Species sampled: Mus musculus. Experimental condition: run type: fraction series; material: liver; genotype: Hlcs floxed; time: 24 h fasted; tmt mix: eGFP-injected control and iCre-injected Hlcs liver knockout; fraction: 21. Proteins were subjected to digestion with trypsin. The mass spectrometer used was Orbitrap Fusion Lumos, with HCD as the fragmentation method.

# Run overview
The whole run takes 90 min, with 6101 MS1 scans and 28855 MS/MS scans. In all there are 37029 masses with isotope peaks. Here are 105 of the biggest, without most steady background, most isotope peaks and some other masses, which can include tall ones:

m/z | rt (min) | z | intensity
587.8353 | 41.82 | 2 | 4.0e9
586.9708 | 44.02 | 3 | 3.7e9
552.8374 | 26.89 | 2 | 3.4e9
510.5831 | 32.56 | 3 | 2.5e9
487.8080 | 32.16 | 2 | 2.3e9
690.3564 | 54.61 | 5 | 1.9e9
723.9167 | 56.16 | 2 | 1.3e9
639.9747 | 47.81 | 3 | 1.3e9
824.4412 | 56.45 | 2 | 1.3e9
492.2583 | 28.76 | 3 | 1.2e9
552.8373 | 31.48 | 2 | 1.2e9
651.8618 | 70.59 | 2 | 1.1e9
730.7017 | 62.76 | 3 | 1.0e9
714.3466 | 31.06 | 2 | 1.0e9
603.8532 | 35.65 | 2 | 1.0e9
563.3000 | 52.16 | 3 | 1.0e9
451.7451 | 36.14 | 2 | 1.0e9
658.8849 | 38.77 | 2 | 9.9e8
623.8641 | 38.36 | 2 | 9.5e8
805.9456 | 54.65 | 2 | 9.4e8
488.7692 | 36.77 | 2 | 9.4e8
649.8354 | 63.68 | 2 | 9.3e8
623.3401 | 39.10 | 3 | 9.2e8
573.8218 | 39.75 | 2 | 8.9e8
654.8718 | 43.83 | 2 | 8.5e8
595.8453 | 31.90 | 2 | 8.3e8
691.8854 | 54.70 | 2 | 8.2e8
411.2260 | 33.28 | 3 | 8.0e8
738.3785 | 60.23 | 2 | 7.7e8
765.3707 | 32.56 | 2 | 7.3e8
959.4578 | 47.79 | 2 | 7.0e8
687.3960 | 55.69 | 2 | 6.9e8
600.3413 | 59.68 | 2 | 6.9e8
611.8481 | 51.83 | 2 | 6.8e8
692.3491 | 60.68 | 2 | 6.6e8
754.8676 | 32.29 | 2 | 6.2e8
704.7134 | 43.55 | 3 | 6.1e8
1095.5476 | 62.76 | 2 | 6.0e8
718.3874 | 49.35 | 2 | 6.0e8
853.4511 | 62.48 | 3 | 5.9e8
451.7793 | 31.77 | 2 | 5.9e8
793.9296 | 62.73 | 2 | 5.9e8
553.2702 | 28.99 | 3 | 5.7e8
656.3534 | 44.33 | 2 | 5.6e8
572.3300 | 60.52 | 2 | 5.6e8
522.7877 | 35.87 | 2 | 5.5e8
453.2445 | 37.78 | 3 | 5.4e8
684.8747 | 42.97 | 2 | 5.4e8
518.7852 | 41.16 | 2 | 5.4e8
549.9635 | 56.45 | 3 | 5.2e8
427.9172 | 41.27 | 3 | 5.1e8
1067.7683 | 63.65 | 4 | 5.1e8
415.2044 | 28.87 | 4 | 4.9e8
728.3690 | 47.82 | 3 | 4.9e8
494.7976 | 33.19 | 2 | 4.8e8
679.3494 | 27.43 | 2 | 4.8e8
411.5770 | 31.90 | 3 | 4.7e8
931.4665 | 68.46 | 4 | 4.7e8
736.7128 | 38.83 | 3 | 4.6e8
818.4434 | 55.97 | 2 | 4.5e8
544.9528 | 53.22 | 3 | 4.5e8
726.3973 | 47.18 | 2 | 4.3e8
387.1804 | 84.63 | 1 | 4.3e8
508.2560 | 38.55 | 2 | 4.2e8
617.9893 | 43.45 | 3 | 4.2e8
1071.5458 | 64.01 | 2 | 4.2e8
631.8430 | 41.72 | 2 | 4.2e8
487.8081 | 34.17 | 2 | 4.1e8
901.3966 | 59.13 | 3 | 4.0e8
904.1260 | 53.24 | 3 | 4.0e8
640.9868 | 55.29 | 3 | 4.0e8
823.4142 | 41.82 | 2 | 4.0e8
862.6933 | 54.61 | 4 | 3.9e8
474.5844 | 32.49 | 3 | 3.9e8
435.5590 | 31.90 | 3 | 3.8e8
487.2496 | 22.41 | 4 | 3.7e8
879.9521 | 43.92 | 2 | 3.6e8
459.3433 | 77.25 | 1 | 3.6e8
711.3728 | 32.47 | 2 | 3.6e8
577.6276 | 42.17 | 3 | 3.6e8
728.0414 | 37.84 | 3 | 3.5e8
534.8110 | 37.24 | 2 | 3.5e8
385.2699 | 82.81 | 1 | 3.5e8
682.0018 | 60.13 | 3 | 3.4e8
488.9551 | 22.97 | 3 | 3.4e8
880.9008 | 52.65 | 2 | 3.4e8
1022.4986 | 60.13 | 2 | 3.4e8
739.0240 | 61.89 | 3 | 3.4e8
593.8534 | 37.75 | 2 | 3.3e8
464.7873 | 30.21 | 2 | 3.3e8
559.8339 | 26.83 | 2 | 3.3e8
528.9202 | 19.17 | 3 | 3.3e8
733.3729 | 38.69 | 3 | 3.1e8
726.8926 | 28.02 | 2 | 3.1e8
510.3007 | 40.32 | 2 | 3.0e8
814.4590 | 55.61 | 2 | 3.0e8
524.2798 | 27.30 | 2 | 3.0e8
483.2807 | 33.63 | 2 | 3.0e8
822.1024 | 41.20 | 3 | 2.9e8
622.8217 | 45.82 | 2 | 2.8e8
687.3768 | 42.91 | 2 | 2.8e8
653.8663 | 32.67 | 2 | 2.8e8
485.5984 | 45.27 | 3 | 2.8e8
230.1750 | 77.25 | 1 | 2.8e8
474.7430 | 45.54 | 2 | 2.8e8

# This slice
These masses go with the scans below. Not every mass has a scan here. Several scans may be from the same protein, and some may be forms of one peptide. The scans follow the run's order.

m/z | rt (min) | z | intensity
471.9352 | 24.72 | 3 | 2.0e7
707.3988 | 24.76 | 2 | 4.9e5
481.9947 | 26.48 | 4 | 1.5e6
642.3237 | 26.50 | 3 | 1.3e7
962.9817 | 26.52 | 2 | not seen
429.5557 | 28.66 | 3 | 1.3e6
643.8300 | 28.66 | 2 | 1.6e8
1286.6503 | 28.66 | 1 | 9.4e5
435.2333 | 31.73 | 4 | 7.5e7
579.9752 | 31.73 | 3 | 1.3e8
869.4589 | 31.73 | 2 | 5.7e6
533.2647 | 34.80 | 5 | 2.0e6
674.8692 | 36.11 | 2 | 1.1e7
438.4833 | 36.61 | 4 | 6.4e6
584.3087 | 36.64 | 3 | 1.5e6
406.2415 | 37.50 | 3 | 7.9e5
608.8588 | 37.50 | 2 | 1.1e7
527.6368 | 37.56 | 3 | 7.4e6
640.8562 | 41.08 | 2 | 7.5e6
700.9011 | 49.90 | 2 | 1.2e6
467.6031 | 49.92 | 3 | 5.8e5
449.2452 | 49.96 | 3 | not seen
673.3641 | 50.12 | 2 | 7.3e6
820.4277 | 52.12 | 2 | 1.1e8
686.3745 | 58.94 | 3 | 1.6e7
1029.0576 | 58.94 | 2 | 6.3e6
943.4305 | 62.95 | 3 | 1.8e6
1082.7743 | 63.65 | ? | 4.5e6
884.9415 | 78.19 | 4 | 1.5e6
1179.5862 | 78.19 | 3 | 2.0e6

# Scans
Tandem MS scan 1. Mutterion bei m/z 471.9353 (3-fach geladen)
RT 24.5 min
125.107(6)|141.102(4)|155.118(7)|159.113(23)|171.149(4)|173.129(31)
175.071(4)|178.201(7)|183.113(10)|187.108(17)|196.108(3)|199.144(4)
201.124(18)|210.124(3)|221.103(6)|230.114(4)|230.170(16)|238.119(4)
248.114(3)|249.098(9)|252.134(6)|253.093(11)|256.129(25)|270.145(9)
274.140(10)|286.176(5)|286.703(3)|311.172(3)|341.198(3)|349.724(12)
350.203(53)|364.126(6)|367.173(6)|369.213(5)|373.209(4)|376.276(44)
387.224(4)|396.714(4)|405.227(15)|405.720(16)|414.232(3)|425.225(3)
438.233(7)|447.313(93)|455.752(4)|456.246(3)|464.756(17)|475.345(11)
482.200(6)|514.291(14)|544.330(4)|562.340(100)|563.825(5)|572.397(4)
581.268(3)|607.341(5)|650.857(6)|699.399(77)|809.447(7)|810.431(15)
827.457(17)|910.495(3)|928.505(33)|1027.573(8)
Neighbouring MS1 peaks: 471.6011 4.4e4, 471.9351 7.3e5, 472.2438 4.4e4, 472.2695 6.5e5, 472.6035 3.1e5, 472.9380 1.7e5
Fragment assignments: 159.113 (int SV-CO) | 171.149 (int VV-CO) | 173.129 (a2) | 175.071 (int SS) | 183.113 (b2-H2O) | 187.108 (int SV) | 199.144 (int VV) | 201.124 (b2) | 230.114 (int TQ) | 230.170 (intact tag) | 253.093 (int HD) | 256.129 (int SSV-H2O) | 270.145 (b3-H2O) | 274.140 (int SSV) | 286.176 (int SVV) | 341.198 (y4-H2O²⁺) | 350.203 (y4²⁺) | 367.173 (int TQH) | 369.213 (b4-H2O) | 373.209 (int SSVV) | 376.276 (y1) | 387.224 (b4) | 405.227 (y5-H2O²⁺) | 405.720 (y5-NH3²⁺) | 414.232 (y5²⁺) | 447.313 (y2) | 455.752 (y6-H2O²⁺) | 456.246 (y6-NH3²⁺) | 464.756 (y6²⁺) | 482.200 (int TQHD) | 514.291 (y7²⁺) | 544.330 (y3-H2O) | 562.340 (y3) | 563.825 (y8²⁺) | 607.341 (y9²⁺) | 650.857 (y10²⁺) | 699.399 (y4) | 809.447 (y5-H2O) | 810.431 (y5-NH3) | 827.457 (y5) | 910.495 (y6-H2O) | 928.505 (y6) | 1027.573 (y7)
Suggested sequence: LSSVVTQHDAK(tmt) [firm, 99%]
From: Tyrosine--tRNA ligase, cytoplasmic (Yars1, Q91WQ3)

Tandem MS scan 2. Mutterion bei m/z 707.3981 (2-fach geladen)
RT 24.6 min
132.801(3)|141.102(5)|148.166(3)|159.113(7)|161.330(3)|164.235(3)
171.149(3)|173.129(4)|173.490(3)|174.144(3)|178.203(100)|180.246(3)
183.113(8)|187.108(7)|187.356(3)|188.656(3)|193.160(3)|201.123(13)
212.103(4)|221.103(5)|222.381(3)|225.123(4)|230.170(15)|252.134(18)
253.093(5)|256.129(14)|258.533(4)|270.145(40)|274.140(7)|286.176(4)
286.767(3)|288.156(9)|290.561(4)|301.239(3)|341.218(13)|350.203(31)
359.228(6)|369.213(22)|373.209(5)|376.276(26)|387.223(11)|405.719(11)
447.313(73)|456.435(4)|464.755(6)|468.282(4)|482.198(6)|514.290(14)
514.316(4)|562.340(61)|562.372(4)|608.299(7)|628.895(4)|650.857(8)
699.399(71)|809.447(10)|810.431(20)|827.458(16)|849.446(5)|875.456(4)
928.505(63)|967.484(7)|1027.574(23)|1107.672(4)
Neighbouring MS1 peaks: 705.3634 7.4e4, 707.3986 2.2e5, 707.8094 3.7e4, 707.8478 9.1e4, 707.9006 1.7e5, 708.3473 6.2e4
The same neutral mass as scan 1, at another charge and at about the same time. Recurring here: that scan's y3, y4, y5, y6, y6²⁺, y7, y7²⁺ and y10²⁺.
Fragment assignments: 159.113 (int SV-CO) | 173.129 (a2) | 183.113 (b2-H2O) | 187.108 (int SV) | 201.123 (b2) | 230.170 (intact tag) | 253.093 (int HD) | 256.129 (int SSV-H2O) | 270.145 (b3-H2O) | 274.140 (int SSV) | 286.176 (int SVV) | 288.156 (b3) | 359.228 (a4) | 369.213 (b4-H2O) | 373.209 (int SSVV) | 376.276 (y1) | 387.223 (b4) | 405.719 (y5-NH3²⁺) | 447.313 (y2) | 464.755 (y6²⁺) | 468.282 (b5-H2O) | 482.198 (int TQHD) | 514.290 (y7²⁺) | 562.340 (y3) | 650.857 (y10²⁺) | 699.399 (y4) | 809.447 (y5-H2O) | 810.431 (y5-NH3) | 827.458 (y5) | 928.505 (y6) | 967.484 (b9) | 1027.574 (y7)
Suggested sequence: LSSVVTQHDAK(tmt) [firm, 99%]
From: Tyrosine--tRNA ligase, cytoplasmic (Yars1, Q91WQ3)

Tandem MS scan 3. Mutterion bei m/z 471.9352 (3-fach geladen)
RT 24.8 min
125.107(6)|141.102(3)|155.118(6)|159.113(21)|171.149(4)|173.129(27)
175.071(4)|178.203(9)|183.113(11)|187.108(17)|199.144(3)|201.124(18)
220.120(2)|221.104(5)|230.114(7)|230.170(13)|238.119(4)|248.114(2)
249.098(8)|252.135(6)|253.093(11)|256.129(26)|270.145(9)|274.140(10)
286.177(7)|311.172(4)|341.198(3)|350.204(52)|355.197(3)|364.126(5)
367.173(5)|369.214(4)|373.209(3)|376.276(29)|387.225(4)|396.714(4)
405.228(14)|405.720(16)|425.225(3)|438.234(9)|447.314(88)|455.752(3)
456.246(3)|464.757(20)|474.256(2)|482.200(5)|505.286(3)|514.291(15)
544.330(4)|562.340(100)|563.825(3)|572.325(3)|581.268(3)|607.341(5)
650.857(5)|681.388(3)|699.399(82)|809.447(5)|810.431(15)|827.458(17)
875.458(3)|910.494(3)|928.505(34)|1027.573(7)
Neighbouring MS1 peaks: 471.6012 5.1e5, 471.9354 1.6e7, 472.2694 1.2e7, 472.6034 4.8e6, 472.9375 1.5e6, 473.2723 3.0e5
Same precursor as scan 1 and at about the same time. The peaks in common include scan 1's y5, y6, y6²⁺, y7, y7²⁺, y8²⁺, y9²⁺ and y10²⁺.
Fragment assignments: 159.113 (int SV-CO) | 171.149 (int VV-CO) | 173.129 (a2) | 175.071 (int SS) | 183.113 (b2-H2O) | 187.108 (int SV) | 199.144 (int VV) | 201.124 (b2) | 230.114 (int TQ) | 230.170 (intact tag) | 253.093 (int HD) | 256.129 (int SSV-H2O) | 270.145 (b3-H2O) | 274.140 (int SSV) | 286.177 (int SVV) | 341.198 (y4-H2O²⁺) | 350.204 (y4²⁺) | 367.173 (int TQH) | 369.214 (b4-H2O) | 373.209 (int SSVV) | 376.276 (y1) | 387.225 (b4) | 405.228 (y5-H2O²⁺) | 405.720 (y5-NH3²⁺) | 447.314 (y2) | 455.752 (y6-H2O²⁺) | 456.246 (y6-NH3²⁺) | 464.757 (y6²⁺) | 482.200 (int TQHD) | 505.286 (y7-H2O²⁺) | 514.291 (y7²⁺) | 544.330 (y3-H2O) | 562.340 (y3) | 563.825 (y8²⁺) | 607.341 (y9²⁺) | 650.857 (y10²⁺) | 681.388 (y4-H2O) | 699.399 (y4) | 809.447 (y5-H2O) | 810.431 (y5-NH3) | 827.458 (y5) | 910.494 (y6-H2O) | 928.505 (y6) | 1027.573 (y7)
Suggested sequence: LSSVVTQHDAK(tmt) [firm, 99%]
From: Tyrosine--tRNA ligase, cytoplasmic (Yars1, Q91WQ3)

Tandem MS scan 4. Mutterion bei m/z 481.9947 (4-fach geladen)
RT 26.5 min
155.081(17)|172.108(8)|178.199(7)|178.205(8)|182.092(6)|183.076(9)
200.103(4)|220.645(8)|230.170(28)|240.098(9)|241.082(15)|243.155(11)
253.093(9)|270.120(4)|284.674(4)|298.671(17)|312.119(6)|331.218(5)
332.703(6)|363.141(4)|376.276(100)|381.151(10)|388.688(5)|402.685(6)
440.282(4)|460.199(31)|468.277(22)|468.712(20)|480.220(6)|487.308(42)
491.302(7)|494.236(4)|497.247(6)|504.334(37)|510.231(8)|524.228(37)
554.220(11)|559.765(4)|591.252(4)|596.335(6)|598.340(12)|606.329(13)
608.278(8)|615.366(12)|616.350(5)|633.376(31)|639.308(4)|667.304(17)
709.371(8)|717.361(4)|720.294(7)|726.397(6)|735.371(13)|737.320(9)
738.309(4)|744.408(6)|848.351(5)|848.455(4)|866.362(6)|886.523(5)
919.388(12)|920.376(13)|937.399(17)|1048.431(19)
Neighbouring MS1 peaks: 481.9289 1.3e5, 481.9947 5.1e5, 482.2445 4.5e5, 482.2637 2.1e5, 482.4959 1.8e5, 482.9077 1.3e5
Fragment assignments: 172.108 (a2) | 182.092 (b2-H2O) | 183.076 (b2-NH3) | 200.103 (b2) | 230.170 (intact tag) | 253.093 (int HD) | 312.119 (b3-NH3) | 376.276 (y1) | 381.151 (int HDQ) | 402.685 (b7-H2O²⁺) | 460.199 (b8-H2O²⁺) | 480.220 (int NLHD) | 487.308 (y2-NH3) | 494.236 (int ENLH) | 504.334 (y2) | 524.228 (b9-H2O²⁺) | 554.220 (b5-H2O) | 615.366 (y3-H2O) | 616.350 (y3-NH3) | 633.376 (y3) | 667.304 (b6-H2O) | 744.408 (y4-NH3) | 919.388 (b8-H2O) | 920.376 (b8-NH3) | 937.399 (b8) | 1048.431 (b9-NH3)
Suggested sequence: QAEENLHDQVQEQK(tmt) [good, 90%]
From: Early endosome antigen 1 (Eea1, Q8BL66)

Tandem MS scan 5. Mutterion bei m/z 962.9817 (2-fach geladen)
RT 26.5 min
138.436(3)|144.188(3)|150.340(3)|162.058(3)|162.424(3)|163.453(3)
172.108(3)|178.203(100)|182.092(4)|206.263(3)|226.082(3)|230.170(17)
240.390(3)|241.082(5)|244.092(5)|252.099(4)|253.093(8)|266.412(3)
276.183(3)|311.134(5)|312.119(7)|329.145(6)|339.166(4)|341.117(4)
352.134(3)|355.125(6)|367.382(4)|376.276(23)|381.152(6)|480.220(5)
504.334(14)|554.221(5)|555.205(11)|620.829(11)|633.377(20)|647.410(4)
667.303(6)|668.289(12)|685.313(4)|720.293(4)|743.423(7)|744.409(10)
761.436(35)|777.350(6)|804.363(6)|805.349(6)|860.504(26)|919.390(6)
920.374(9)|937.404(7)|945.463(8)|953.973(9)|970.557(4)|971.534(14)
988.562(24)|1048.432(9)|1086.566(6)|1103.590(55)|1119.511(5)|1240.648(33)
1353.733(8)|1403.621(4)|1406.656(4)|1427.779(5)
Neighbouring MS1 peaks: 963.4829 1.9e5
The same neutral mass as scan 4, at another charge and at about the same time. The peaks in common include scan 4's b8, y1, y2 and y3.
Fragment assignments: 172.108 (a2) | 182.092 (b2-H2O) | 226.082 (int EN-H2O) | 230.170 (intact tag) | 244.092 (int EN) | 253.093 (int HD) | 311.134 (b3-H2O) | 312.119 (b3-NH3) | 329.145 (b3) | 376.276 (y1) | 381.152 (int HDQ) | 480.220 (int NLHD) | 504.334 (y2) | 554.221 (b5-H2O) | 555.205 (b5-NH3) | 620.829 (y8²⁺) | 633.377 (y3) | 667.303 (b6-H2O) | 668.289 (b6-NH3) | 685.313 (b6) | 743.423 (y4-H2O) | 744.409 (y4-NH3) | 761.436 (y4) | 804.363 (b7-H2O) | 805.349 (b7-NH3) | 860.504 (y5) | 919.390 (b8-H2O) | 920.374 (b8-NH3) | 937.404 (b8) | 953.973 (precursor-H2O²⁺) | 970.557 (y6-H2O) | 971.534 (y6-NH3) | 988.562 (y6) | 1048.432 (b9-NH3) | 1086.566 (y7-NH3) | 1103.590 (y7) | 1240.648 (y8) | 1353.733 (y9) | 1403.621 (b12-H2O)
Suggested sequence: QAEENLHDQVQEQK(tmt) [firm, 99%]
From: Early endosome antigen 1 (Eea1, Q8BL66)

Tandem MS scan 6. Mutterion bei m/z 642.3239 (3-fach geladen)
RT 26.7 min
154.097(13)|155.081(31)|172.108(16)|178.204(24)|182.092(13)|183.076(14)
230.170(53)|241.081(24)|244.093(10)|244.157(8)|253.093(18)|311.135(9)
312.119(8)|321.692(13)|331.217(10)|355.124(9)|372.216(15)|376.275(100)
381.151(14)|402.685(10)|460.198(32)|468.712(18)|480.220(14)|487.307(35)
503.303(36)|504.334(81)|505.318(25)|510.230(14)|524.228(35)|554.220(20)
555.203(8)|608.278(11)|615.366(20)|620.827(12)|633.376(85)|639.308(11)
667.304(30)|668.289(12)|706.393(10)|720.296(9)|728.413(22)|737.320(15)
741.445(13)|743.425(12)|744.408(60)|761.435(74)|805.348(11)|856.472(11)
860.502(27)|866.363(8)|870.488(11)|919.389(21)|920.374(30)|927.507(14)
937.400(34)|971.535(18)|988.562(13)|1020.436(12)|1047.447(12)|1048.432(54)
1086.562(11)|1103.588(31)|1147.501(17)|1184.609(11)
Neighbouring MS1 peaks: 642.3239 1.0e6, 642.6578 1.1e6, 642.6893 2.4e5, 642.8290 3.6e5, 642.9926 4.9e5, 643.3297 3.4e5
Same neutral mass as scan 4, in a different charge state and at about the same time. The peaks in common include scan 4's b8, y1, y2 and y3.
Fragment assignments: 172.108 (a2) | 182.092 (b2-H2O) | 183.076 (b2-NH3) | 230.170 (intact tag) | 244.093 (int EN) | 244.157 (y2-NH3²⁺) | 253.093 (int HD) | 311.135 (b3-H2O) | 312.119 (b3-NH3) | 372.216 (y4-H2O²⁺) | 376.275 (y1) | 381.151 (int HDQ) | 402.685 (b7-H2O²⁺) | 460.198 (b8-H2O²⁺) | 480.220 (int NLHD) | 487.307 (y2-NH3) | 504.334 (y2) | 524.228 (b9-H2O²⁺) | 554.220 (b5-H2O) | 555.203 (b5-NH3) | 615.366 (y3-H2O) | 620.827 (y8²⁺) | 633.376 (y3) | 667.304 (b6-H2O) | 668.289 (b6-NH3) | 743.425 (y4-H2O) | 744.408 (y4-NH3) | 761.435 (y4) | 805.348 (b7-NH3) | 860.502 (y5) | 919.389 (b8-H2O) | 920.374 (b8-NH3) | 937.400 (b8) | 971.535 (y6-NH3) | 988.562 (y6) | 1047.447 (b9-H2O) | 1048.432 (b9-NH3) | 1086.562 (y7-NH3) | 1103.588 (y7) | 1147.501 (b10-NH3)
Suggested sequence: QAEENLHDQVQEQK(tmt) [firm, 99%]
From: Early endosome antigen 1 (Eea1, Q8BL66)

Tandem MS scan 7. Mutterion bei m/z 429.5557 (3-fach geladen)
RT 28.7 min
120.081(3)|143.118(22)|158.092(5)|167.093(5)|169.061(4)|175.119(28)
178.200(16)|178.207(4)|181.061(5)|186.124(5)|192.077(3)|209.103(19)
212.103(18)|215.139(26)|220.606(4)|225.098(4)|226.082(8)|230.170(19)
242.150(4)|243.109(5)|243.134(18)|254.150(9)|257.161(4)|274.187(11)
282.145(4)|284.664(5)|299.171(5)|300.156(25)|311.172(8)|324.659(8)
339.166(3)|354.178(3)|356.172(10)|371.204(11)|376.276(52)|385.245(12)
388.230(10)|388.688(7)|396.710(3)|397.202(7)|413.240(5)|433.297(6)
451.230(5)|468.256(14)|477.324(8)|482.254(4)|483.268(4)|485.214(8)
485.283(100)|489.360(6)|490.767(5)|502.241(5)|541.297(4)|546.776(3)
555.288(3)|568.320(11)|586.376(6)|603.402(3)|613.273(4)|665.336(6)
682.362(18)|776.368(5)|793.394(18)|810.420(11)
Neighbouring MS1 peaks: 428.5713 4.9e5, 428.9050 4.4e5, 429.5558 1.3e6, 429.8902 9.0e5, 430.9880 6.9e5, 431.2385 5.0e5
Fragment assignments: 158.092 (y1-NH3) | 175.119 (y1) | 215.139 (a2) | 243.134 (b2) | 257.161 (y2-NH3) | 274.187 (y2) | 282.145 (b3-H2O) | 299.171 (int GIQ) | 300.156 (b3) | 311.172 (int PNV) | 371.204 (y3-NH3) | 385.245 (a4) | 388.230 (y3) | 413.240 (b4) | 468.256 (y4-NH3) | 485.283 (y4) | 541.297 (b5) | 568.320 (y5-CH4SO) | 682.362 (y6-CH4SO) | 810.420 (y7-CH4SO)
Suggested sequence: IEGIQNM(ox)PNVR [firm, 99%]
From: Sarcosine dehydrogenase, mitochondrial (Sardh, Q99LB7)

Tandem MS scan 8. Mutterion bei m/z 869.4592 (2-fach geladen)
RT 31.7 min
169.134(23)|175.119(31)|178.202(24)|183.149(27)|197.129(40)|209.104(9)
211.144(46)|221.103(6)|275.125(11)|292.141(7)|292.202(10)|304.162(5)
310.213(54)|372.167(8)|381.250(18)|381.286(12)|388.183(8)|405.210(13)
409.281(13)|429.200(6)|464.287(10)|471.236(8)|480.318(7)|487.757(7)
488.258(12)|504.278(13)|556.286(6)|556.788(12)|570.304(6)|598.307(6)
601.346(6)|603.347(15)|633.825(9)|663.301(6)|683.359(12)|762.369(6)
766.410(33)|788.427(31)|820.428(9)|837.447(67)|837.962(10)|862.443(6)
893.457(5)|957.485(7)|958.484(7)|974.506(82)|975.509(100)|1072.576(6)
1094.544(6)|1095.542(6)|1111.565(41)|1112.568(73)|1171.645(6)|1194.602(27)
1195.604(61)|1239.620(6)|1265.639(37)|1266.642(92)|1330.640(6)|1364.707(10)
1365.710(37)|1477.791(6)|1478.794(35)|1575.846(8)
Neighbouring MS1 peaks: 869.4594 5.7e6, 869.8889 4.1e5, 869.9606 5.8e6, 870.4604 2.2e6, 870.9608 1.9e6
Fragment assignments: 169.134 (a2) | 175.119 (y1) | 197.129 (b2) | 292.202 (b3-H2O) | 304.162 (y2) | 310.213 (b3) | 372.167 (int HAY) | 381.250 (int PLVA) | 381.286 (a4) | 388.183 (y3-NH3) | 405.210 (y3) | 409.281 (b4) | 471.236 (int HAYV) | 480.318 (b5) | 487.757 (y8²⁺) | 504.278 (y4) | 556.286 (y9²⁺) | 603.347 (y5) | 766.410 (y6) | 820.428 (y7-NH3) | 837.447 (y7) | 957.485 (y8-NH3) | 958.484 (y8-NH3 iso1) | 974.506 (y8) | 975.509 (y8 iso1) | 1094.544 (y9-NH3) | 1095.542 (y9-NH3 iso1) | 1111.565 (y9) | 1194.602 (y10-CH4SO) | 1265.639 (y11-CH4SO) | 1364.707 (y12-CH4SO) | 1477.791 (y13-CH4SO)
Suggested sequence: VPLVAM(ox)HHAYVVTER [firm, 99%]
From: Sarcosine dehydrogenase, mitochondrial (Sardh, Q99LB7)

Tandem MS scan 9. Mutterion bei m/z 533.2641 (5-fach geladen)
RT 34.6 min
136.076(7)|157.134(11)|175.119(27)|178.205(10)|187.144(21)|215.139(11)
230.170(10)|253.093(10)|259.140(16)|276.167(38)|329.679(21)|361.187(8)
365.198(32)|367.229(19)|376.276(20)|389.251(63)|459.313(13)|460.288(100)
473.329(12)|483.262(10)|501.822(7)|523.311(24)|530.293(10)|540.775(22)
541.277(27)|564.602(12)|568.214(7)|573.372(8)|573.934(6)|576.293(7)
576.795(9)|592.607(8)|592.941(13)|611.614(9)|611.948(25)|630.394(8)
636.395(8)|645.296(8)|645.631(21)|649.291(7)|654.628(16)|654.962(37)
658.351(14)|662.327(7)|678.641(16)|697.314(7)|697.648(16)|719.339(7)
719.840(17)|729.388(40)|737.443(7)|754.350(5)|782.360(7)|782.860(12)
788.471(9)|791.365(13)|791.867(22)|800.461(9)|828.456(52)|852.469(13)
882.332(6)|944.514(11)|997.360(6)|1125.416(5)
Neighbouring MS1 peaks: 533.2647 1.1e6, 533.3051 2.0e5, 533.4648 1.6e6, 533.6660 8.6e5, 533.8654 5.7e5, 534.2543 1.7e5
Fragment assignments: 136.076 (Y immonium) | 175.119 (y1) | 187.144 (int LT-CO) | 215.139 (int LT) | 230.170 (intact tag) | 253.093 (int HD) | 259.140 (y2-NH3) | 276.167 (y2) | 329.679 (b3²⁺) | 365.198 (b4²⁺) | 367.229 (b1) | 389.251 (y3) | 460.288 (y4) | 483.262 (b6²⁺) | 530.293 (b2) | 540.775 (b7²⁺) | 541.277 (b7²⁺ iso1) | 573.372 (y5) | 576.293 (b8²⁺) | 576.795 (b8²⁺ iso1) | 592.607 (b15³⁺) | 592.941 (b15³⁺ iso1) | 611.614 (b16³⁺) | 630.394 (y6) | 654.628 (b17³⁺) | 658.351 (b3) | 697.314 (b19³⁺) | 697.648 (b19³⁺ iso1) | 719.339 (b11²⁺) | 729.388 (b4) | 782.360 (b13-H2O²⁺) | 782.860 (b13-NH3²⁺) | 791.365 (b13²⁺) | 791.867 (b13²⁺ iso1) | 800.461 (a5) | 828.456 (b5) | 944.514 (y10)
Suggested sequence: (tmt)-HYQAVHDAGNDSGHGGEAGLALTR [firm, 99%]
From: Early endosome antigen 1 (Eea1, Q8BL66)

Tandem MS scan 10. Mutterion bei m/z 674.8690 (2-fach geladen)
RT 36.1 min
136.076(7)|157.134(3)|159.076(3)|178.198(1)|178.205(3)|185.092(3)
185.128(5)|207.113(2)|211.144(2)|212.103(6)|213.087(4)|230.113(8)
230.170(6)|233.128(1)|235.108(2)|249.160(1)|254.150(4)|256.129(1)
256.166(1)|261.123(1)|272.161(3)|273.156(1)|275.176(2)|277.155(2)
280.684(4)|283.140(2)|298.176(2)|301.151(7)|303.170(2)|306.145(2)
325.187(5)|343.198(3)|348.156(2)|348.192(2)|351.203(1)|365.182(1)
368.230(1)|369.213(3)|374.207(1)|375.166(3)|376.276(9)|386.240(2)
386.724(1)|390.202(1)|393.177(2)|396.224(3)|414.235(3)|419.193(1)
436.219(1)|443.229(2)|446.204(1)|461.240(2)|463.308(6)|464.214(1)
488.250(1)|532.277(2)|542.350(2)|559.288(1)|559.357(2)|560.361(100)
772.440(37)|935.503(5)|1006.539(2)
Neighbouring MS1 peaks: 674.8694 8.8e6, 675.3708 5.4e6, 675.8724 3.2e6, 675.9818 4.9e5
Fragment assignments: 136.076 (Y immonium) | 157.134 (a2) | 159.076 (int AS) | 185.092 (int PS) | 185.128 (b2) | 207.113 (int AY-CO) | 212.103 (int ASA-H2O) | 213.087 (int PD) | 230.113 (int ASA) | 230.170 (intact tag) | 233.128 (int YP-CO) | 235.108 (int AY) | 254.150 (b3-H2O) | 261.123 (int YP) | 272.161 (b3) | 301.151 (int ASAA) | 306.145 (int AAY) | 325.187 (b4-H2O) | 343.198 (b4) | 376.276 (y1) | 386.240 (a5) | 386.724 (y5²⁺) | 393.177 (int SAAY) | 396.224 (b5-H2O) | 414.235 (b5) | 463.308 (y2) | 542.350 (y3-H2O) | 559.288 (b6-H2O) | 560.361 (y3) | 772.440 (y5) | 935.503 (y6) | 1006.539 (y7)
Suggested sequence: LASAAYPDPSK(tmt) [firm, 99%]
From: Tyrosine--tRNA ligase, cytoplasmic (Yars1, Q91WQ3)

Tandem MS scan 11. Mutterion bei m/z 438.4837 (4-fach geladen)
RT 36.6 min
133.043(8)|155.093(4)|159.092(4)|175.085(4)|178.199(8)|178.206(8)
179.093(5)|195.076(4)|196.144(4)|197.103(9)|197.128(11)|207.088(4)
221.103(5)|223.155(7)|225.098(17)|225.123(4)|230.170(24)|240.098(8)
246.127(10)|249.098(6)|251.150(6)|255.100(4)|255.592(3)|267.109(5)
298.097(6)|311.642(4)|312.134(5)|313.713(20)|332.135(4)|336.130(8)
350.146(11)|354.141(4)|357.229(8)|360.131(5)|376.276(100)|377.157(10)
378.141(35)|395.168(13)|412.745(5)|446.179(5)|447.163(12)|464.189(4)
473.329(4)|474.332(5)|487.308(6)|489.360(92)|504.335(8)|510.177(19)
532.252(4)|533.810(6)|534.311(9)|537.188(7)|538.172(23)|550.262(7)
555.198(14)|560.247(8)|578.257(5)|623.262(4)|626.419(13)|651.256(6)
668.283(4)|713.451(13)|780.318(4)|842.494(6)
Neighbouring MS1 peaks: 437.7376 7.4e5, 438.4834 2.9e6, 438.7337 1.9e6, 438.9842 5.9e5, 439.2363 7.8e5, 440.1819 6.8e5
Fragment assignments: 133.043 (C(cam) immonium) | 197.103 (int SH-CO) | 207.088 (int SH-H2O) | 223.155 (int HL-CO) | 225.098 (int SH) | 230.170 (intact tag) | 240.098 (b2-H2O) | 249.098 (int EH-H2O) | 251.150 (int HL) | 267.109 (int EH) | 298.097 (int HC(cam)) | 313.713 (y3²⁺) | 336.130 (int ESH-H2O) | 354.141 (int ESH) | 357.229 (y4²⁺) | 376.276 (y1) | 377.157 (b3-H2O) | 378.141 (b3-NH3) | 395.168 (b3) | 412.745 (y5-H2O²⁺) | 489.360 (y2) | 533.810 (y7-NH3²⁺) | 537.188 (b4-H2O) | 538.172 (b4-NH3) | 555.198 (b4) | 626.419 (y3) | 651.256 (b5-NH3) | 668.283 (b5) | 713.451 (y4) | 842.494 (y5)
Suggested sequence: QEHC(cam)IQLESHLK(tmt) [firm, 99%]
From: Early endosome antigen 1 (Eea1, Q8BL66)

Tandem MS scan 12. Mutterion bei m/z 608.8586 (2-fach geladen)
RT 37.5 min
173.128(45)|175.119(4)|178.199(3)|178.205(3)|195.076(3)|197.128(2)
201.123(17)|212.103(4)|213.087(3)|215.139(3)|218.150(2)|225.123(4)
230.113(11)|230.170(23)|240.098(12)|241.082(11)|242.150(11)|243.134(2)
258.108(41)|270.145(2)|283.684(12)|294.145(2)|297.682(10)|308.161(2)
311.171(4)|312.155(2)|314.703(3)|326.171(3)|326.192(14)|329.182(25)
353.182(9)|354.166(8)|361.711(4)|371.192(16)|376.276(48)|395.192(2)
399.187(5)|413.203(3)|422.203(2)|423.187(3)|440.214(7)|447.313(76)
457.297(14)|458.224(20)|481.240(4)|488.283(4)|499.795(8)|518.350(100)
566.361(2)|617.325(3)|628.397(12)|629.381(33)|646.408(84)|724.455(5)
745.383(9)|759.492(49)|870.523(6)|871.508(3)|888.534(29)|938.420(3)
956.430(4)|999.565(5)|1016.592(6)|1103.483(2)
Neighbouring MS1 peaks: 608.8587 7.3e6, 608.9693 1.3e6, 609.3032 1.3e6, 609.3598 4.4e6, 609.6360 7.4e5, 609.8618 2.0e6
Fragment assignments: 173.128 (a2) | 201.123 (b2) | 215.139 (int EL-CO) | 225.123 (int EL-H2O) | 230.113 (int QE-CO) | 230.170 (intact tag) | 240.098 (int QE-H2O) | 242.150 (int IQ) | 243.134 (int EL) | 258.108 (int QE) | 311.171 (b3-H2O) | 312.155 (b3-NH3) | 329.182 (b3) | 353.182 (int IQE-H2O) | 371.192 (int IQE) | 376.276 (y1) | 440.214 (b4-H2O) | 447.313 (y2) | 458.224 (b4) | 499.795 (y7-H2O²⁺) | 518.350 (y3) | 628.397 (y4-H2O) | 629.381 (y4-NH3) | 646.408 (y4) | 759.492 (y5) | 870.523 (y6-H2O) | 871.508 (y6-NH3) | 888.534 (y6) | 999.565 (y7-NH3) | 1016.592 (y7)
Suggested sequence: SIQELQAAK(tmt) [firm, 99%]
From: Early endosome antigen 1 (Eea1, Q8BL66)

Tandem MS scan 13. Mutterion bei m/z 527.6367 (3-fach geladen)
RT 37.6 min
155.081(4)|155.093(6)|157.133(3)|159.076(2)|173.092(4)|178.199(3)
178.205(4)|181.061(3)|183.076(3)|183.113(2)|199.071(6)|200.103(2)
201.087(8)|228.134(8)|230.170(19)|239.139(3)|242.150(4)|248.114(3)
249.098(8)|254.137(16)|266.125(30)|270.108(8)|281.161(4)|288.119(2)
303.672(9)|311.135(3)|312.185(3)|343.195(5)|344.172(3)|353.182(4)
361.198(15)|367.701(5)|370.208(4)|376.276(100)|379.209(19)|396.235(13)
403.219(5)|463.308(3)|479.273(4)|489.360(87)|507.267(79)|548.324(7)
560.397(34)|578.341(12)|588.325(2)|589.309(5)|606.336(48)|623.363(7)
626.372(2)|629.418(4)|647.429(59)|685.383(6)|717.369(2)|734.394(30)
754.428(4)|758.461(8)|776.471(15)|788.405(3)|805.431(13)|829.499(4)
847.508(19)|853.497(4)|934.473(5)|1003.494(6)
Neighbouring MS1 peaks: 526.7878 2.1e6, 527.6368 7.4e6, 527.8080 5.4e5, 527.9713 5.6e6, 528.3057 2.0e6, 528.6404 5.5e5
Fragment assignments: 159.076 (int SA) | 173.092 (int AE-CO) | 183.076 (int AE-H2O) | 200.103 (int QA) | 201.087 (int AE) | 228.134 (int QV) | 230.170 (intact tag) | 242.150 (int QL) | 248.114 (b2-H2O) | 249.098 (b2-NH3) | 254.137 (b4²⁺) | 266.125 (b2) | 270.108 (int AES-H2O) | 288.119 (int AES) | 303.672 (b5²⁺) | 361.198 (b3-H2O) | 367.701 (b6²⁺) | 370.208 (int QLQ) | 376.276 (y1) | 379.209 (b3) | 403.219 (b7²⁺) | 479.273 (a4) | 489.360 (y2) | 507.267 (b4) | 560.397 (y3) | 578.341 (a5) | 588.325 (b5-H2O) | 589.309 (b5-NH3) | 606.336 (b5) | 629.418 (y4-H2O) | 647.429 (y4) | 717.369 (b6-NH3) | 734.394 (b6) | 758.461 (y5-H2O) | 776.471 (y5) | 788.405 (b7-NH3) | 805.431 (b7) | 829.499 (y6-H2O) | 847.508 (y6) | 934.473 (b8) | 1003.494 (b9-H2O)
Suggested sequence: HQLQVQAESALK(tmt) [firm, 99%]
From: Early endosome antigen 1 (Eea1, Q8BL66)

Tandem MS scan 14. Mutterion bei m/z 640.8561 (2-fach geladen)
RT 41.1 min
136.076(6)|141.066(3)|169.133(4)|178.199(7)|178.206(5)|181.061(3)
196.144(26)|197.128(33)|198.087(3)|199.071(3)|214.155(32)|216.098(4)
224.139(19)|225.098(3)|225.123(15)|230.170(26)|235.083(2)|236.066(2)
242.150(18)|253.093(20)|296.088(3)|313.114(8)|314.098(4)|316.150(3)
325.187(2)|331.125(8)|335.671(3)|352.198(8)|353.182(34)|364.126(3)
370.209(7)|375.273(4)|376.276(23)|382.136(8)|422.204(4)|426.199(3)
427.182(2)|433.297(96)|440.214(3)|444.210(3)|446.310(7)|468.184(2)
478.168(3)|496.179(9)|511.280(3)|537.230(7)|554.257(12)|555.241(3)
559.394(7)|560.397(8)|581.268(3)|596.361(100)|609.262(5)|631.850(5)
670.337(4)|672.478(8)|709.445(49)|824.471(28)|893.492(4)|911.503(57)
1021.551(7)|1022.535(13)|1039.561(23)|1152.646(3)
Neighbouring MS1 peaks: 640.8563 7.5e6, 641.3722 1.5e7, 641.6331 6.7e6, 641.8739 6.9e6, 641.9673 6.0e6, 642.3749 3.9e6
Fragment assignments: 136.076 (Y immonium) | 198.087 (int QS-H2O) | 214.155 (a2) | 216.098 (int QS) | 224.139 (b2-H2O) | 225.123 (b2-NH3) | 230.170 (intact tag) | 242.150 (b2) | 313.114 (int QSD-H2O) | 316.150 (int SDL) | 331.125 (int QSD) | 352.198 (b3-H2O) | 353.182 (b3-NH3) | 370.209 (b3) | 376.276 (y1) | 433.297 (y2) | 440.214 (b4-NH3) | 444.210 (int LQSD) | 511.280 (y7-H2O²⁺) | 554.257 (b5-H2O) | 555.241 (b5-NH3) | 596.361 (y3) | 631.850 (precursor-H2O²⁺) | 709.445 (y4) | 824.471 (y5) | 893.492 (y6-H2O) | 911.503 (y6) | 1021.551 (y7-H2O) | 1022.535 (y7-NH3) | 1039.561 (y7) | 1152.646 (y8)
Suggested sequence: QLQSDLYGK(tmt) [firm, 99%]
From: Early endosome antigen 1 (Eea1, Q8BL66)

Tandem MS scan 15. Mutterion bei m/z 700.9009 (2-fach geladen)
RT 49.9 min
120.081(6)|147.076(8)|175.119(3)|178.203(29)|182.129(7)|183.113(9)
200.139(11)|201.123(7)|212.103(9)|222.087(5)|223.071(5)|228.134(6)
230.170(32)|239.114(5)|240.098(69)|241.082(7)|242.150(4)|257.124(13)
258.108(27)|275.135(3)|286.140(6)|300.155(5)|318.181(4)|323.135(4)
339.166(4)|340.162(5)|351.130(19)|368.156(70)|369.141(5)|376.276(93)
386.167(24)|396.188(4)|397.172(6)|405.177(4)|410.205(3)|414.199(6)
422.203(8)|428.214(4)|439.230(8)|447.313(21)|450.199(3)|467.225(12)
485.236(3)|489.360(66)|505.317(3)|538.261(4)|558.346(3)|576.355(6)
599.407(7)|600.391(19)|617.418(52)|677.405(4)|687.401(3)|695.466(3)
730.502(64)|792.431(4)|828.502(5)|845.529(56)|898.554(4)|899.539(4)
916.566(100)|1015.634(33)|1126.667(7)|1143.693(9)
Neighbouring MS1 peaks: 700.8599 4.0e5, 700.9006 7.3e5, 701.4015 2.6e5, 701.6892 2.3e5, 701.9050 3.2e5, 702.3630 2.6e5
Fragment assignments: 200.139 (int QV-CO) | 228.134 (int QV) | 230.170 (intact tag) | 240.098 (b2-H2O) | 241.082 (b2-NH3) | 242.150 (int LQ) | 257.124 (int QQ) | 258.108 (b2) | 286.140 (int VAD) | 300.155 (int ADL) | 368.156 (b3-H2O) | 369.141 (b3-NH3) | 376.276 (y1) | 386.167 (b3) | 414.199 (int QVAD) | 428.214 (int ADLQ) | 467.225 (b4-H2O) | 485.236 (b4) | 489.360 (y2) | 538.261 (b5-H2O) | 599.407 (y3-H2O) | 600.391 (y3-NH3) | 617.418 (y3) | 730.502 (y4) | 828.502 (y5-NH3) | 845.529 (y5) | 898.554 (y6-H2O) | 899.539 (y6-NH3) | 916.566 (y6) | 1015.634 (y7) | 1126.667 (y8-NH3) | 1143.693 (y8)
Suggested sequence: EQQVADLQLK(tmt) [firm, 99%]
From: Early endosome antigen 1 (Eea1, Q8BL66)

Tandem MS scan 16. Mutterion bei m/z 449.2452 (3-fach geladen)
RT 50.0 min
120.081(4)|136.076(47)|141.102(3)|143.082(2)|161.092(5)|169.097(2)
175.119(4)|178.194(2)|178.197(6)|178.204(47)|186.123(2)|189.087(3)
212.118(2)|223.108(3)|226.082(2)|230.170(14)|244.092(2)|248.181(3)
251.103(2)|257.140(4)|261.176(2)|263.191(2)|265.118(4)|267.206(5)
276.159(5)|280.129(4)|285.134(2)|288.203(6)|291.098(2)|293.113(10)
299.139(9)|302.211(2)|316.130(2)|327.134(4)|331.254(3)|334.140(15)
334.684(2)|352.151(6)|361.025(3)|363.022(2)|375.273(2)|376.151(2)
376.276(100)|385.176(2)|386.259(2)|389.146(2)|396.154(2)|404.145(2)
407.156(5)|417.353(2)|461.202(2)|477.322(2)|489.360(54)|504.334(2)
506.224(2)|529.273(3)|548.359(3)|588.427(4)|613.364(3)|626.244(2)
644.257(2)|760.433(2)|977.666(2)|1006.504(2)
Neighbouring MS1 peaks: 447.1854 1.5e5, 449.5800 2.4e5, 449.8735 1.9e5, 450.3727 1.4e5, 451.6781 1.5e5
Fragment assignments: 136.076 (Y immonium) | 161.092 (a2) | 189.087 (b2) | 223.108 (int SY-CO) | 226.082 (int EN-H2O) | 230.170 (intact tag) | 244.092 (int EN) | 251.103 (int SY) | 265.118 (int YE-CO) | 293.113 (int YE) | 299.139 (int YY-CO) | 327.134 (int YY) | 334.140 (b3-H2O) | 352.151 (b3) | 376.276 (y1) | 389.146 (int YEN-H2O) | 407.156 (int YEN) | 489.360 (y2) | 506.224 (int YENV) | 588.427 (y3) | 626.244 (b5-H2O) | 644.257 (b5)
Suggested sequence: TSYYENVIK(tmt) [firm, 99%]
From: Tyrosine--tRNA ligase, cytoplasmic (Yars1, Q91WQ3)

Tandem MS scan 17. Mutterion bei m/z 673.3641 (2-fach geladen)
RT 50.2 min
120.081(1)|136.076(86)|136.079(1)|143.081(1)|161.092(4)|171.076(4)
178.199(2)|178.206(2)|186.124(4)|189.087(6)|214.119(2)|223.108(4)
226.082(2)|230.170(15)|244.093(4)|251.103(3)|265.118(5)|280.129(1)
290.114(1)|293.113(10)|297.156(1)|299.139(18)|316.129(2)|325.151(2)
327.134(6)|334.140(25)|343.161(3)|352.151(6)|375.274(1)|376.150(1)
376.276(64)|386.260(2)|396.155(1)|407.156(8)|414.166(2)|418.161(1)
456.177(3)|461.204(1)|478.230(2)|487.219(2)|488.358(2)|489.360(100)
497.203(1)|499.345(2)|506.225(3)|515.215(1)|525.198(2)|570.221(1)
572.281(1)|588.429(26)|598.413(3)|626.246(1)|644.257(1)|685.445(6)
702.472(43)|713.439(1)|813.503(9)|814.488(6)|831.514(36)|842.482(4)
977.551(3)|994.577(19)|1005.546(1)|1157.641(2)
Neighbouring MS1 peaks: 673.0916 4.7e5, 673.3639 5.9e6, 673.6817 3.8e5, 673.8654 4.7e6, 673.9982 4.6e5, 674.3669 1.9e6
The same neutral mass as scan 16, in a different charge state and at about the same time. Shared peaks include scan 16's b2, b3, b5, y1, y2 and y3.
Fragment assignments: 136.076 (Y immonium) | 161.092 (a2) | 171.076 (b2-H2O) | 186.124 (int NV-CO) | 189.087 (b2) | 214.119 (int NV) | 223.108 (int SY-CO) | 226.082 (int EN-H2O) | 230.170 (intact tag) | 244.093 (int EN) | 251.103 (int SY) | 265.118 (int YE-CO) | 293.113 (int YE) | 299.139 (int YY-CO) | 325.151 (int ENV-H2O) | 327.134 (int YY) | 334.140 (b3-H2O) | 343.161 (int ENV) | 352.151 (b3) | 376.276 (y1) | 396.155 (int SYY-H2O) | 407.156 (int YEN) | 414.166 (int SYY) | 456.177 (int YYE) | 487.219 (a4) | 489.360 (y2) | 497.203 (b4-H2O) | 506.225 (int YENV) | 515.215 (b4) | 570.221 (int YYEN) | 588.429 (y3) | 626.246 (b5-H2O) | 644.257 (b5) | 685.445 (y4-NH3) | 702.472 (y4) | 813.503 (y5-H2O) | 814.488 (y5-NH3) | 831.514 (y5) | 977.551 (y6-NH3) | 994.577 (y6) | 1157.641 (y7)
Suggested sequence: TSYYENVIK(tmt) [firm, 99%]
From: Tyrosine--tRNA ligase, cytoplasmic (Yars1, Q91WQ3)

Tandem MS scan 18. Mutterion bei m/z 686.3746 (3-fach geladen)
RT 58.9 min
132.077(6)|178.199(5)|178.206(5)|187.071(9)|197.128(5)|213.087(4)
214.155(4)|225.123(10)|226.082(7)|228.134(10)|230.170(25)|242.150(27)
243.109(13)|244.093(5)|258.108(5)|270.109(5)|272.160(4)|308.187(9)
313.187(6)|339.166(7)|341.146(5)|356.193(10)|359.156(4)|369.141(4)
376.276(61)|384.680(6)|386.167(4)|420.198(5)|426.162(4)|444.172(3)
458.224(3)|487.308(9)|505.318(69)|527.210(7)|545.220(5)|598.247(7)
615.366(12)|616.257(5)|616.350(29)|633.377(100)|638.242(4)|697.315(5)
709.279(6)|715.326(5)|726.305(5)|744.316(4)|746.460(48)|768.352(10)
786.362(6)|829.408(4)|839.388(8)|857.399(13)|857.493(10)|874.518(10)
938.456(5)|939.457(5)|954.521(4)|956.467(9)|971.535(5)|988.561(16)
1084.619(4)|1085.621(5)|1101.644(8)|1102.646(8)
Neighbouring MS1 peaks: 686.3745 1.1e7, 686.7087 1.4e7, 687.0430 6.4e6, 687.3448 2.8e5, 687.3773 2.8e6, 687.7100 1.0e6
Fragment assignments: 187.071 (int GE) | 214.155 (a2) | 225.123 (b2-NH3) | 226.082 (int GEG-H2O) | 228.134 (int LN) | 230.170 (intact tag) | 242.150 (b2) | 243.109 (int NQ) | 244.093 (int GEG) | 258.108 (int QE) | 272.160 (int TAV) | 308.187 (y3-H2O²⁺) | 313.187 (b3) | 356.193 (int LNQ) | 359.156 (int GETA) | 376.276 (y1) | 386.167 (int QAGE) | 487.308 (y2-H2O) | 505.318 (y2) | 615.366 (y3-H2O) | 616.350 (y3-NH3) | 633.377 (y3) | 746.460 (y4) | 768.352 (b8-H2O) | 786.362 (b8) | 829.408 (a9) | 839.388 (b9-H2O) | 857.399 (b9) | 857.493 (y5-NH3) | 874.518 (y5) | 938.456 (b10-H2O) | 939.457 (b10-H2O iso1) | 956.467 (b10) | 971.535 (y6-NH3) | 988.561 (y6) | 1084.619 (y7-NH3) | 1101.644 (y7) | 1102.646 (y7 iso1)
Suggested sequence: IQAGEGETAVLNQLQEK(tmt) [firm, 99%]
From: Early endosome antigen 1 (Eea1, Q8BL66)

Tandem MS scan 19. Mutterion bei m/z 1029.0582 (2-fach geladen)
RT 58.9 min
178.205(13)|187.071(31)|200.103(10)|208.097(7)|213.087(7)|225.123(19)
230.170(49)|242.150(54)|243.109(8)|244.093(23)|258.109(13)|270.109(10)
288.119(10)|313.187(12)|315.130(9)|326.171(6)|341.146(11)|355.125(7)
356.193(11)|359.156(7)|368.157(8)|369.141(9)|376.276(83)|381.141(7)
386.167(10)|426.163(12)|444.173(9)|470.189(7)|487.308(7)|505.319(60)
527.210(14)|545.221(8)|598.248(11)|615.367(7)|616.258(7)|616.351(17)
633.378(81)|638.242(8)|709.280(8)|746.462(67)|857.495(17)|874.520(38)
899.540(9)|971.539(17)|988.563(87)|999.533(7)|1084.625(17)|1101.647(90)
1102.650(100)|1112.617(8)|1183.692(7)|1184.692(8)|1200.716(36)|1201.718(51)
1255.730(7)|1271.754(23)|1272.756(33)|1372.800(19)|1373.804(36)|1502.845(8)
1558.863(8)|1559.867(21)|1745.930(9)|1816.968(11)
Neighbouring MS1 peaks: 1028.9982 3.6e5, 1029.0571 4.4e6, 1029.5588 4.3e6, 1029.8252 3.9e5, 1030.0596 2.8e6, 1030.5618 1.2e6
Same neutral mass as scan 18, at another charge and at about the same time. Recurring here: scan 18's b3, y1, y2, y3, y4, y5, y6 and y7.
Fragment assignments: 187.071 (int GE) | 200.103 (int QA) | 225.123 (b2-NH3) | 230.170 (intact tag) | 242.150 (b2) | 243.109 (int NQ) | 244.093 (int GEG) | 258.109 (int QE) | 270.109 (int GET-H2O) | 288.119 (int GET) | 313.187 (b3) | 315.130 (int AGEG) | 356.193 (int LNQ) | 359.156 (int GETA) | 376.276 (y1) | 386.167 (int QAGE) | 487.308 (y2-H2O) | 505.319 (y2) | 615.367 (y3-H2O) | 616.351 (y3-NH3) | 633.378 (y3) | 746.462 (y4) | 857.495 (y5-NH3) | 874.520 (y5) | 971.539 (y6-NH3) | 988.563 (y6) | 1084.625 (y7-NH3) | 1101.647 (y7) | 1102.650 (y7 iso1) | 1183.692 (y8-NH3) | 1184.692 (y8-NH3 iso1) | 1200.716 (y8) | 1201.718 (y8 iso1) | 1271.754 (y9) | 1272.756 (y9 iso1) | 1372.800 (y10) | 1558.863 (y12)
Suggested sequence: IQAGEGETAVLNQLQEK(tmt) [firm, 99%]
From: Early endosome antigen 1 (Eea1, Q8BL66)

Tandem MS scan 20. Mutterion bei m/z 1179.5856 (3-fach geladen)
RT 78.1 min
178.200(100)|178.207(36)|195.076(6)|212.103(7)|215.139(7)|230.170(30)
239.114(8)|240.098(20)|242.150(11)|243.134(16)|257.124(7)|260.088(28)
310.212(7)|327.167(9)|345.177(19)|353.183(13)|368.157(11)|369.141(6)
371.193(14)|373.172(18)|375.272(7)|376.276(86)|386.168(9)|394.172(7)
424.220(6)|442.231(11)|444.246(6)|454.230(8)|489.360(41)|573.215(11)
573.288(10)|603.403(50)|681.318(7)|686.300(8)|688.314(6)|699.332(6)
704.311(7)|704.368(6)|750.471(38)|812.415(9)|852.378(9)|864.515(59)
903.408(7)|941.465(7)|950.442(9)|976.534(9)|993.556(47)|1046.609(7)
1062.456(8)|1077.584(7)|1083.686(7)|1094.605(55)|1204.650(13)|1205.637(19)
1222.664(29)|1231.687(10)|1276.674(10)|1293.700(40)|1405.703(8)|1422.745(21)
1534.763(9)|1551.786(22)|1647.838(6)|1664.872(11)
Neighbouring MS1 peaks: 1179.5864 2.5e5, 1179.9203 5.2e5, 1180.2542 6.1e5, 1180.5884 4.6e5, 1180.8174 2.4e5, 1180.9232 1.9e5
Fragment assignments: 215.139 (int EL-CO) | 230.170 (intact tag) | 242.150 (int LQ) | 243.134 (int EL) | 257.124 (int QQ) | 260.088 (b3) | 345.177 (a4) | 353.183 (int ELQ-H2O) | 368.157 (int EQQ-H2O) | 371.193 (int ELQ) | 373.172 (b4) | 376.276 (y1) | 386.168 (int EQQ) | 442.231 (int AELQ) | 454.230 (b5-H2O) | 489.360 (y2) | 573.288 (b6) | 603.403 (y3) | 688.314 (b7) | 750.471 (y4) | 864.515 (y5) | 976.534 (y6-NH3) | 993.556 (y6) | 1062.456 (b11) | 1077.584 (y7-NH3) | 1094.605 (y7) | 1204.650 (y8-H2O) | 1205.637 (y8-NH3) | 1222.664 (y8) | 1276.674 (y9-NH3) | 1293.700 (y9) | 1422.745 (y10) | 1534.763 (y11-NH3) | 1551.786 (y11) | 1647.838 (y12-NH3) | 1664.872 (y12)
Suggested sequence: SDGLVTDSSAELQALEQQLEEAQTENFNIK(tmt) [firm, 99%]
From: Early endosome antigen 1 (Eea1, Q8BL66)

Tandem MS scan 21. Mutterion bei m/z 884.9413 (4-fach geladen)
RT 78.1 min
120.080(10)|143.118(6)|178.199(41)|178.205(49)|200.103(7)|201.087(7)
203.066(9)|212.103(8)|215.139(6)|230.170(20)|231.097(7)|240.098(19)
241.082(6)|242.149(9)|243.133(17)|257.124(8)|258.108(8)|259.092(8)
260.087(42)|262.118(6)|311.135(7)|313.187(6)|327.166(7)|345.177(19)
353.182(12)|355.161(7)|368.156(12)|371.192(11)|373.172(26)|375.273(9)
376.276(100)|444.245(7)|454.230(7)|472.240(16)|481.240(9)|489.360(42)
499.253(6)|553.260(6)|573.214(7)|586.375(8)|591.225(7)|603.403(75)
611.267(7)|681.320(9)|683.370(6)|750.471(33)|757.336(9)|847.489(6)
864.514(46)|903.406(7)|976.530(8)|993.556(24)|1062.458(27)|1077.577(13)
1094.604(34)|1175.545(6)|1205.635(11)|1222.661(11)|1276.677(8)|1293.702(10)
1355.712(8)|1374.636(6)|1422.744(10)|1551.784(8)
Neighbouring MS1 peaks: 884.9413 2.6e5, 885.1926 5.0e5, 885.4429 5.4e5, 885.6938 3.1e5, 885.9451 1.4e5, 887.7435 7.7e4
The same neutral mass as scan 20, in a different charge state and at about the same time. The peaks in common include that scan's y4, y5, y6, y7, y8, y9, y10 and y11.
Fragment assignments: 120.080 (F immonium) | 200.103 (int QA) | 201.087 (int AE) | 203.066 (b2) | 215.139 (int EL-CO) | 230.170 (intact tag) | 231.097 (int TE) | 240.098 (int EQ-H2O) | 241.082 (int EE-H2O) | 242.149 (int LQ) | 243.133 (int EL) | 257.124 (int QQ) | 258.108 (int EQ) | 259.092 (int EE) | 260.087 (b3) | 262.118 (int NF) | 313.187 (int LQA) | 345.177 (a4) | 353.182 (int ELQ-H2O) | 355.161 (b4-H2O) | 371.192 (int ELQ) | 373.172 (b4) | 376.276 (y1) | 444.245 (a5) | 454.230 (b5-H2O) | 472.240 (b5) | 489.360 (y2) | 499.253 (int LEQQ) | 586.375 (y3-NH3) | 603.403 (y3) | 750.471 (y4) | 757.336 (b8-H2O) | 847.489 (y5-NH3) | 864.514 (y5) | 976.530 (y6-NH3) | 993.556 (y6) | 1062.458 (b11) | 1077.577 (y7-NH3) | 1094.604 (y7) | 1175.545 (b12) | 1205.635 (y8-NH3) | 1222.661 (y8) | 1276.677 (y9-NH3) | 1293.702 (y9) | 1374.636 (b14) | 1422.744 (y10) | 1551.784 (y11)
Suggested sequence: SDGLVTDSSAELQALEQQLEEAQTENFNIK(tmt) [firm, 99%]
From: Early endosome antigen 1 (Eea1, Q8BL66)

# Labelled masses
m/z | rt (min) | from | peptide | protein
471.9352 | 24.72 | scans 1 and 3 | LSSVVTQHDAK(tmt) | Yars1
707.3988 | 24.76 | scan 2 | LSSVVTQHDAK(tmt) | Yars1
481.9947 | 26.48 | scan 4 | QAEENLHDQVQEQK(tmt) | Eea1
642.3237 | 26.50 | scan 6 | QAEENLHDQVQEQK(tmt) | Eea1
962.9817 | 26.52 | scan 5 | QAEENLHDQVQEQK(tmt) | Eea1
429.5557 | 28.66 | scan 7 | IEGIQNM(ox)PNVR | Sardh
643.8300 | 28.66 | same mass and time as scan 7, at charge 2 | IEGIQNM(ox)PNVR | Sardh
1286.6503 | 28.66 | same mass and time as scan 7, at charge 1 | IEGIQNM(ox)PNVR | Sardh
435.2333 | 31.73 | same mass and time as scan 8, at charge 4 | VPLVAM(ox)HHAYVVTER | Sardh
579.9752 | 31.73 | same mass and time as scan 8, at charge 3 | VPLVAM(ox)HHAYVVTER | Sardh
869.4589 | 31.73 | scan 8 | VPLVAM(ox)HHAYVVTER | Sardh
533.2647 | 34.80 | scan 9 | (tmt)-HYQAVHDAGNDSGHGGEAGLALTR | Eea1
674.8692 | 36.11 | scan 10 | LASAAYPDPSK(tmt) | Yars1
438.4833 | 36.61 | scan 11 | QEHC(cam)IQLESHLK(tmt) | Eea1
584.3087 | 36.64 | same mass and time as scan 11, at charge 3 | QEHC(cam)IQLESHLK(tmt) | Eea1
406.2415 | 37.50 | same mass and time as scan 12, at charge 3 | SIQELQAAK(tmt) | Eea1
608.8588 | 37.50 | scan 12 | SIQELQAAK(tmt) | Eea1
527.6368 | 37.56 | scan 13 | HQLQVQAESALK(tmt) | Eea1
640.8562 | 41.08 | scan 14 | QLQSDLYGK(tmt) | Eea1
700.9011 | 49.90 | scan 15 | EQQVADLQLK(tmt) | Eea1
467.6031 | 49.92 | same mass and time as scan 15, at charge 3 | EQQVADLQLK(tmt) | Eea1
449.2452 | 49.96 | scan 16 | TSYYENVIK(tmt) | Yars1
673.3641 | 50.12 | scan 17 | TSYYENVIK(tmt) | Yars1
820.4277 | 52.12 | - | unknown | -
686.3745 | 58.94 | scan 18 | IQAGEGETAVLNQLQEK(tmt) | Eea1
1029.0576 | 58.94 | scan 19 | IQAGEGETAVLNQLQEK(tmt) | Eea1
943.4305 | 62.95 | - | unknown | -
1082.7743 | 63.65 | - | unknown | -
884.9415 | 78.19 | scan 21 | SDGLVTDSSAELQALEQQLEEAQTENFNIK(tmt) | Eea1
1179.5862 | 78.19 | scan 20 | SDGLVTDSSAELQALEQQLEEAQTENFNIK(tmt) | Eea1

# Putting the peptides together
- Scans 1, 2, 3, 10, 16 and 17: 3 peptides of Tyrosine--tRNA ligase, cytoplasmic (Yars1, Q91WQ3). These scans cover residues 94-102, 136-146 and 336-346 of its 528 residues.
- Scans 4, 5, 6, 9, 11, 12, 13, 14, 15, 18, 19, 20 and 21: 9 peptides of Early endosome antigen 1 (Eea1, Q8BL66). These scans cover residues 59-82, 126-155, 452-461, 553-569, 593-606, 701-712, 899-910, 1030-1038 and 1076-1084 of its 1411 residues.
- Scans 7 and 8: 2 peptides of Sarcosine dehydrogenase, mitochondrial (Sardh, Q99LB7). These scans cover residues 287-312 of its 919 residues.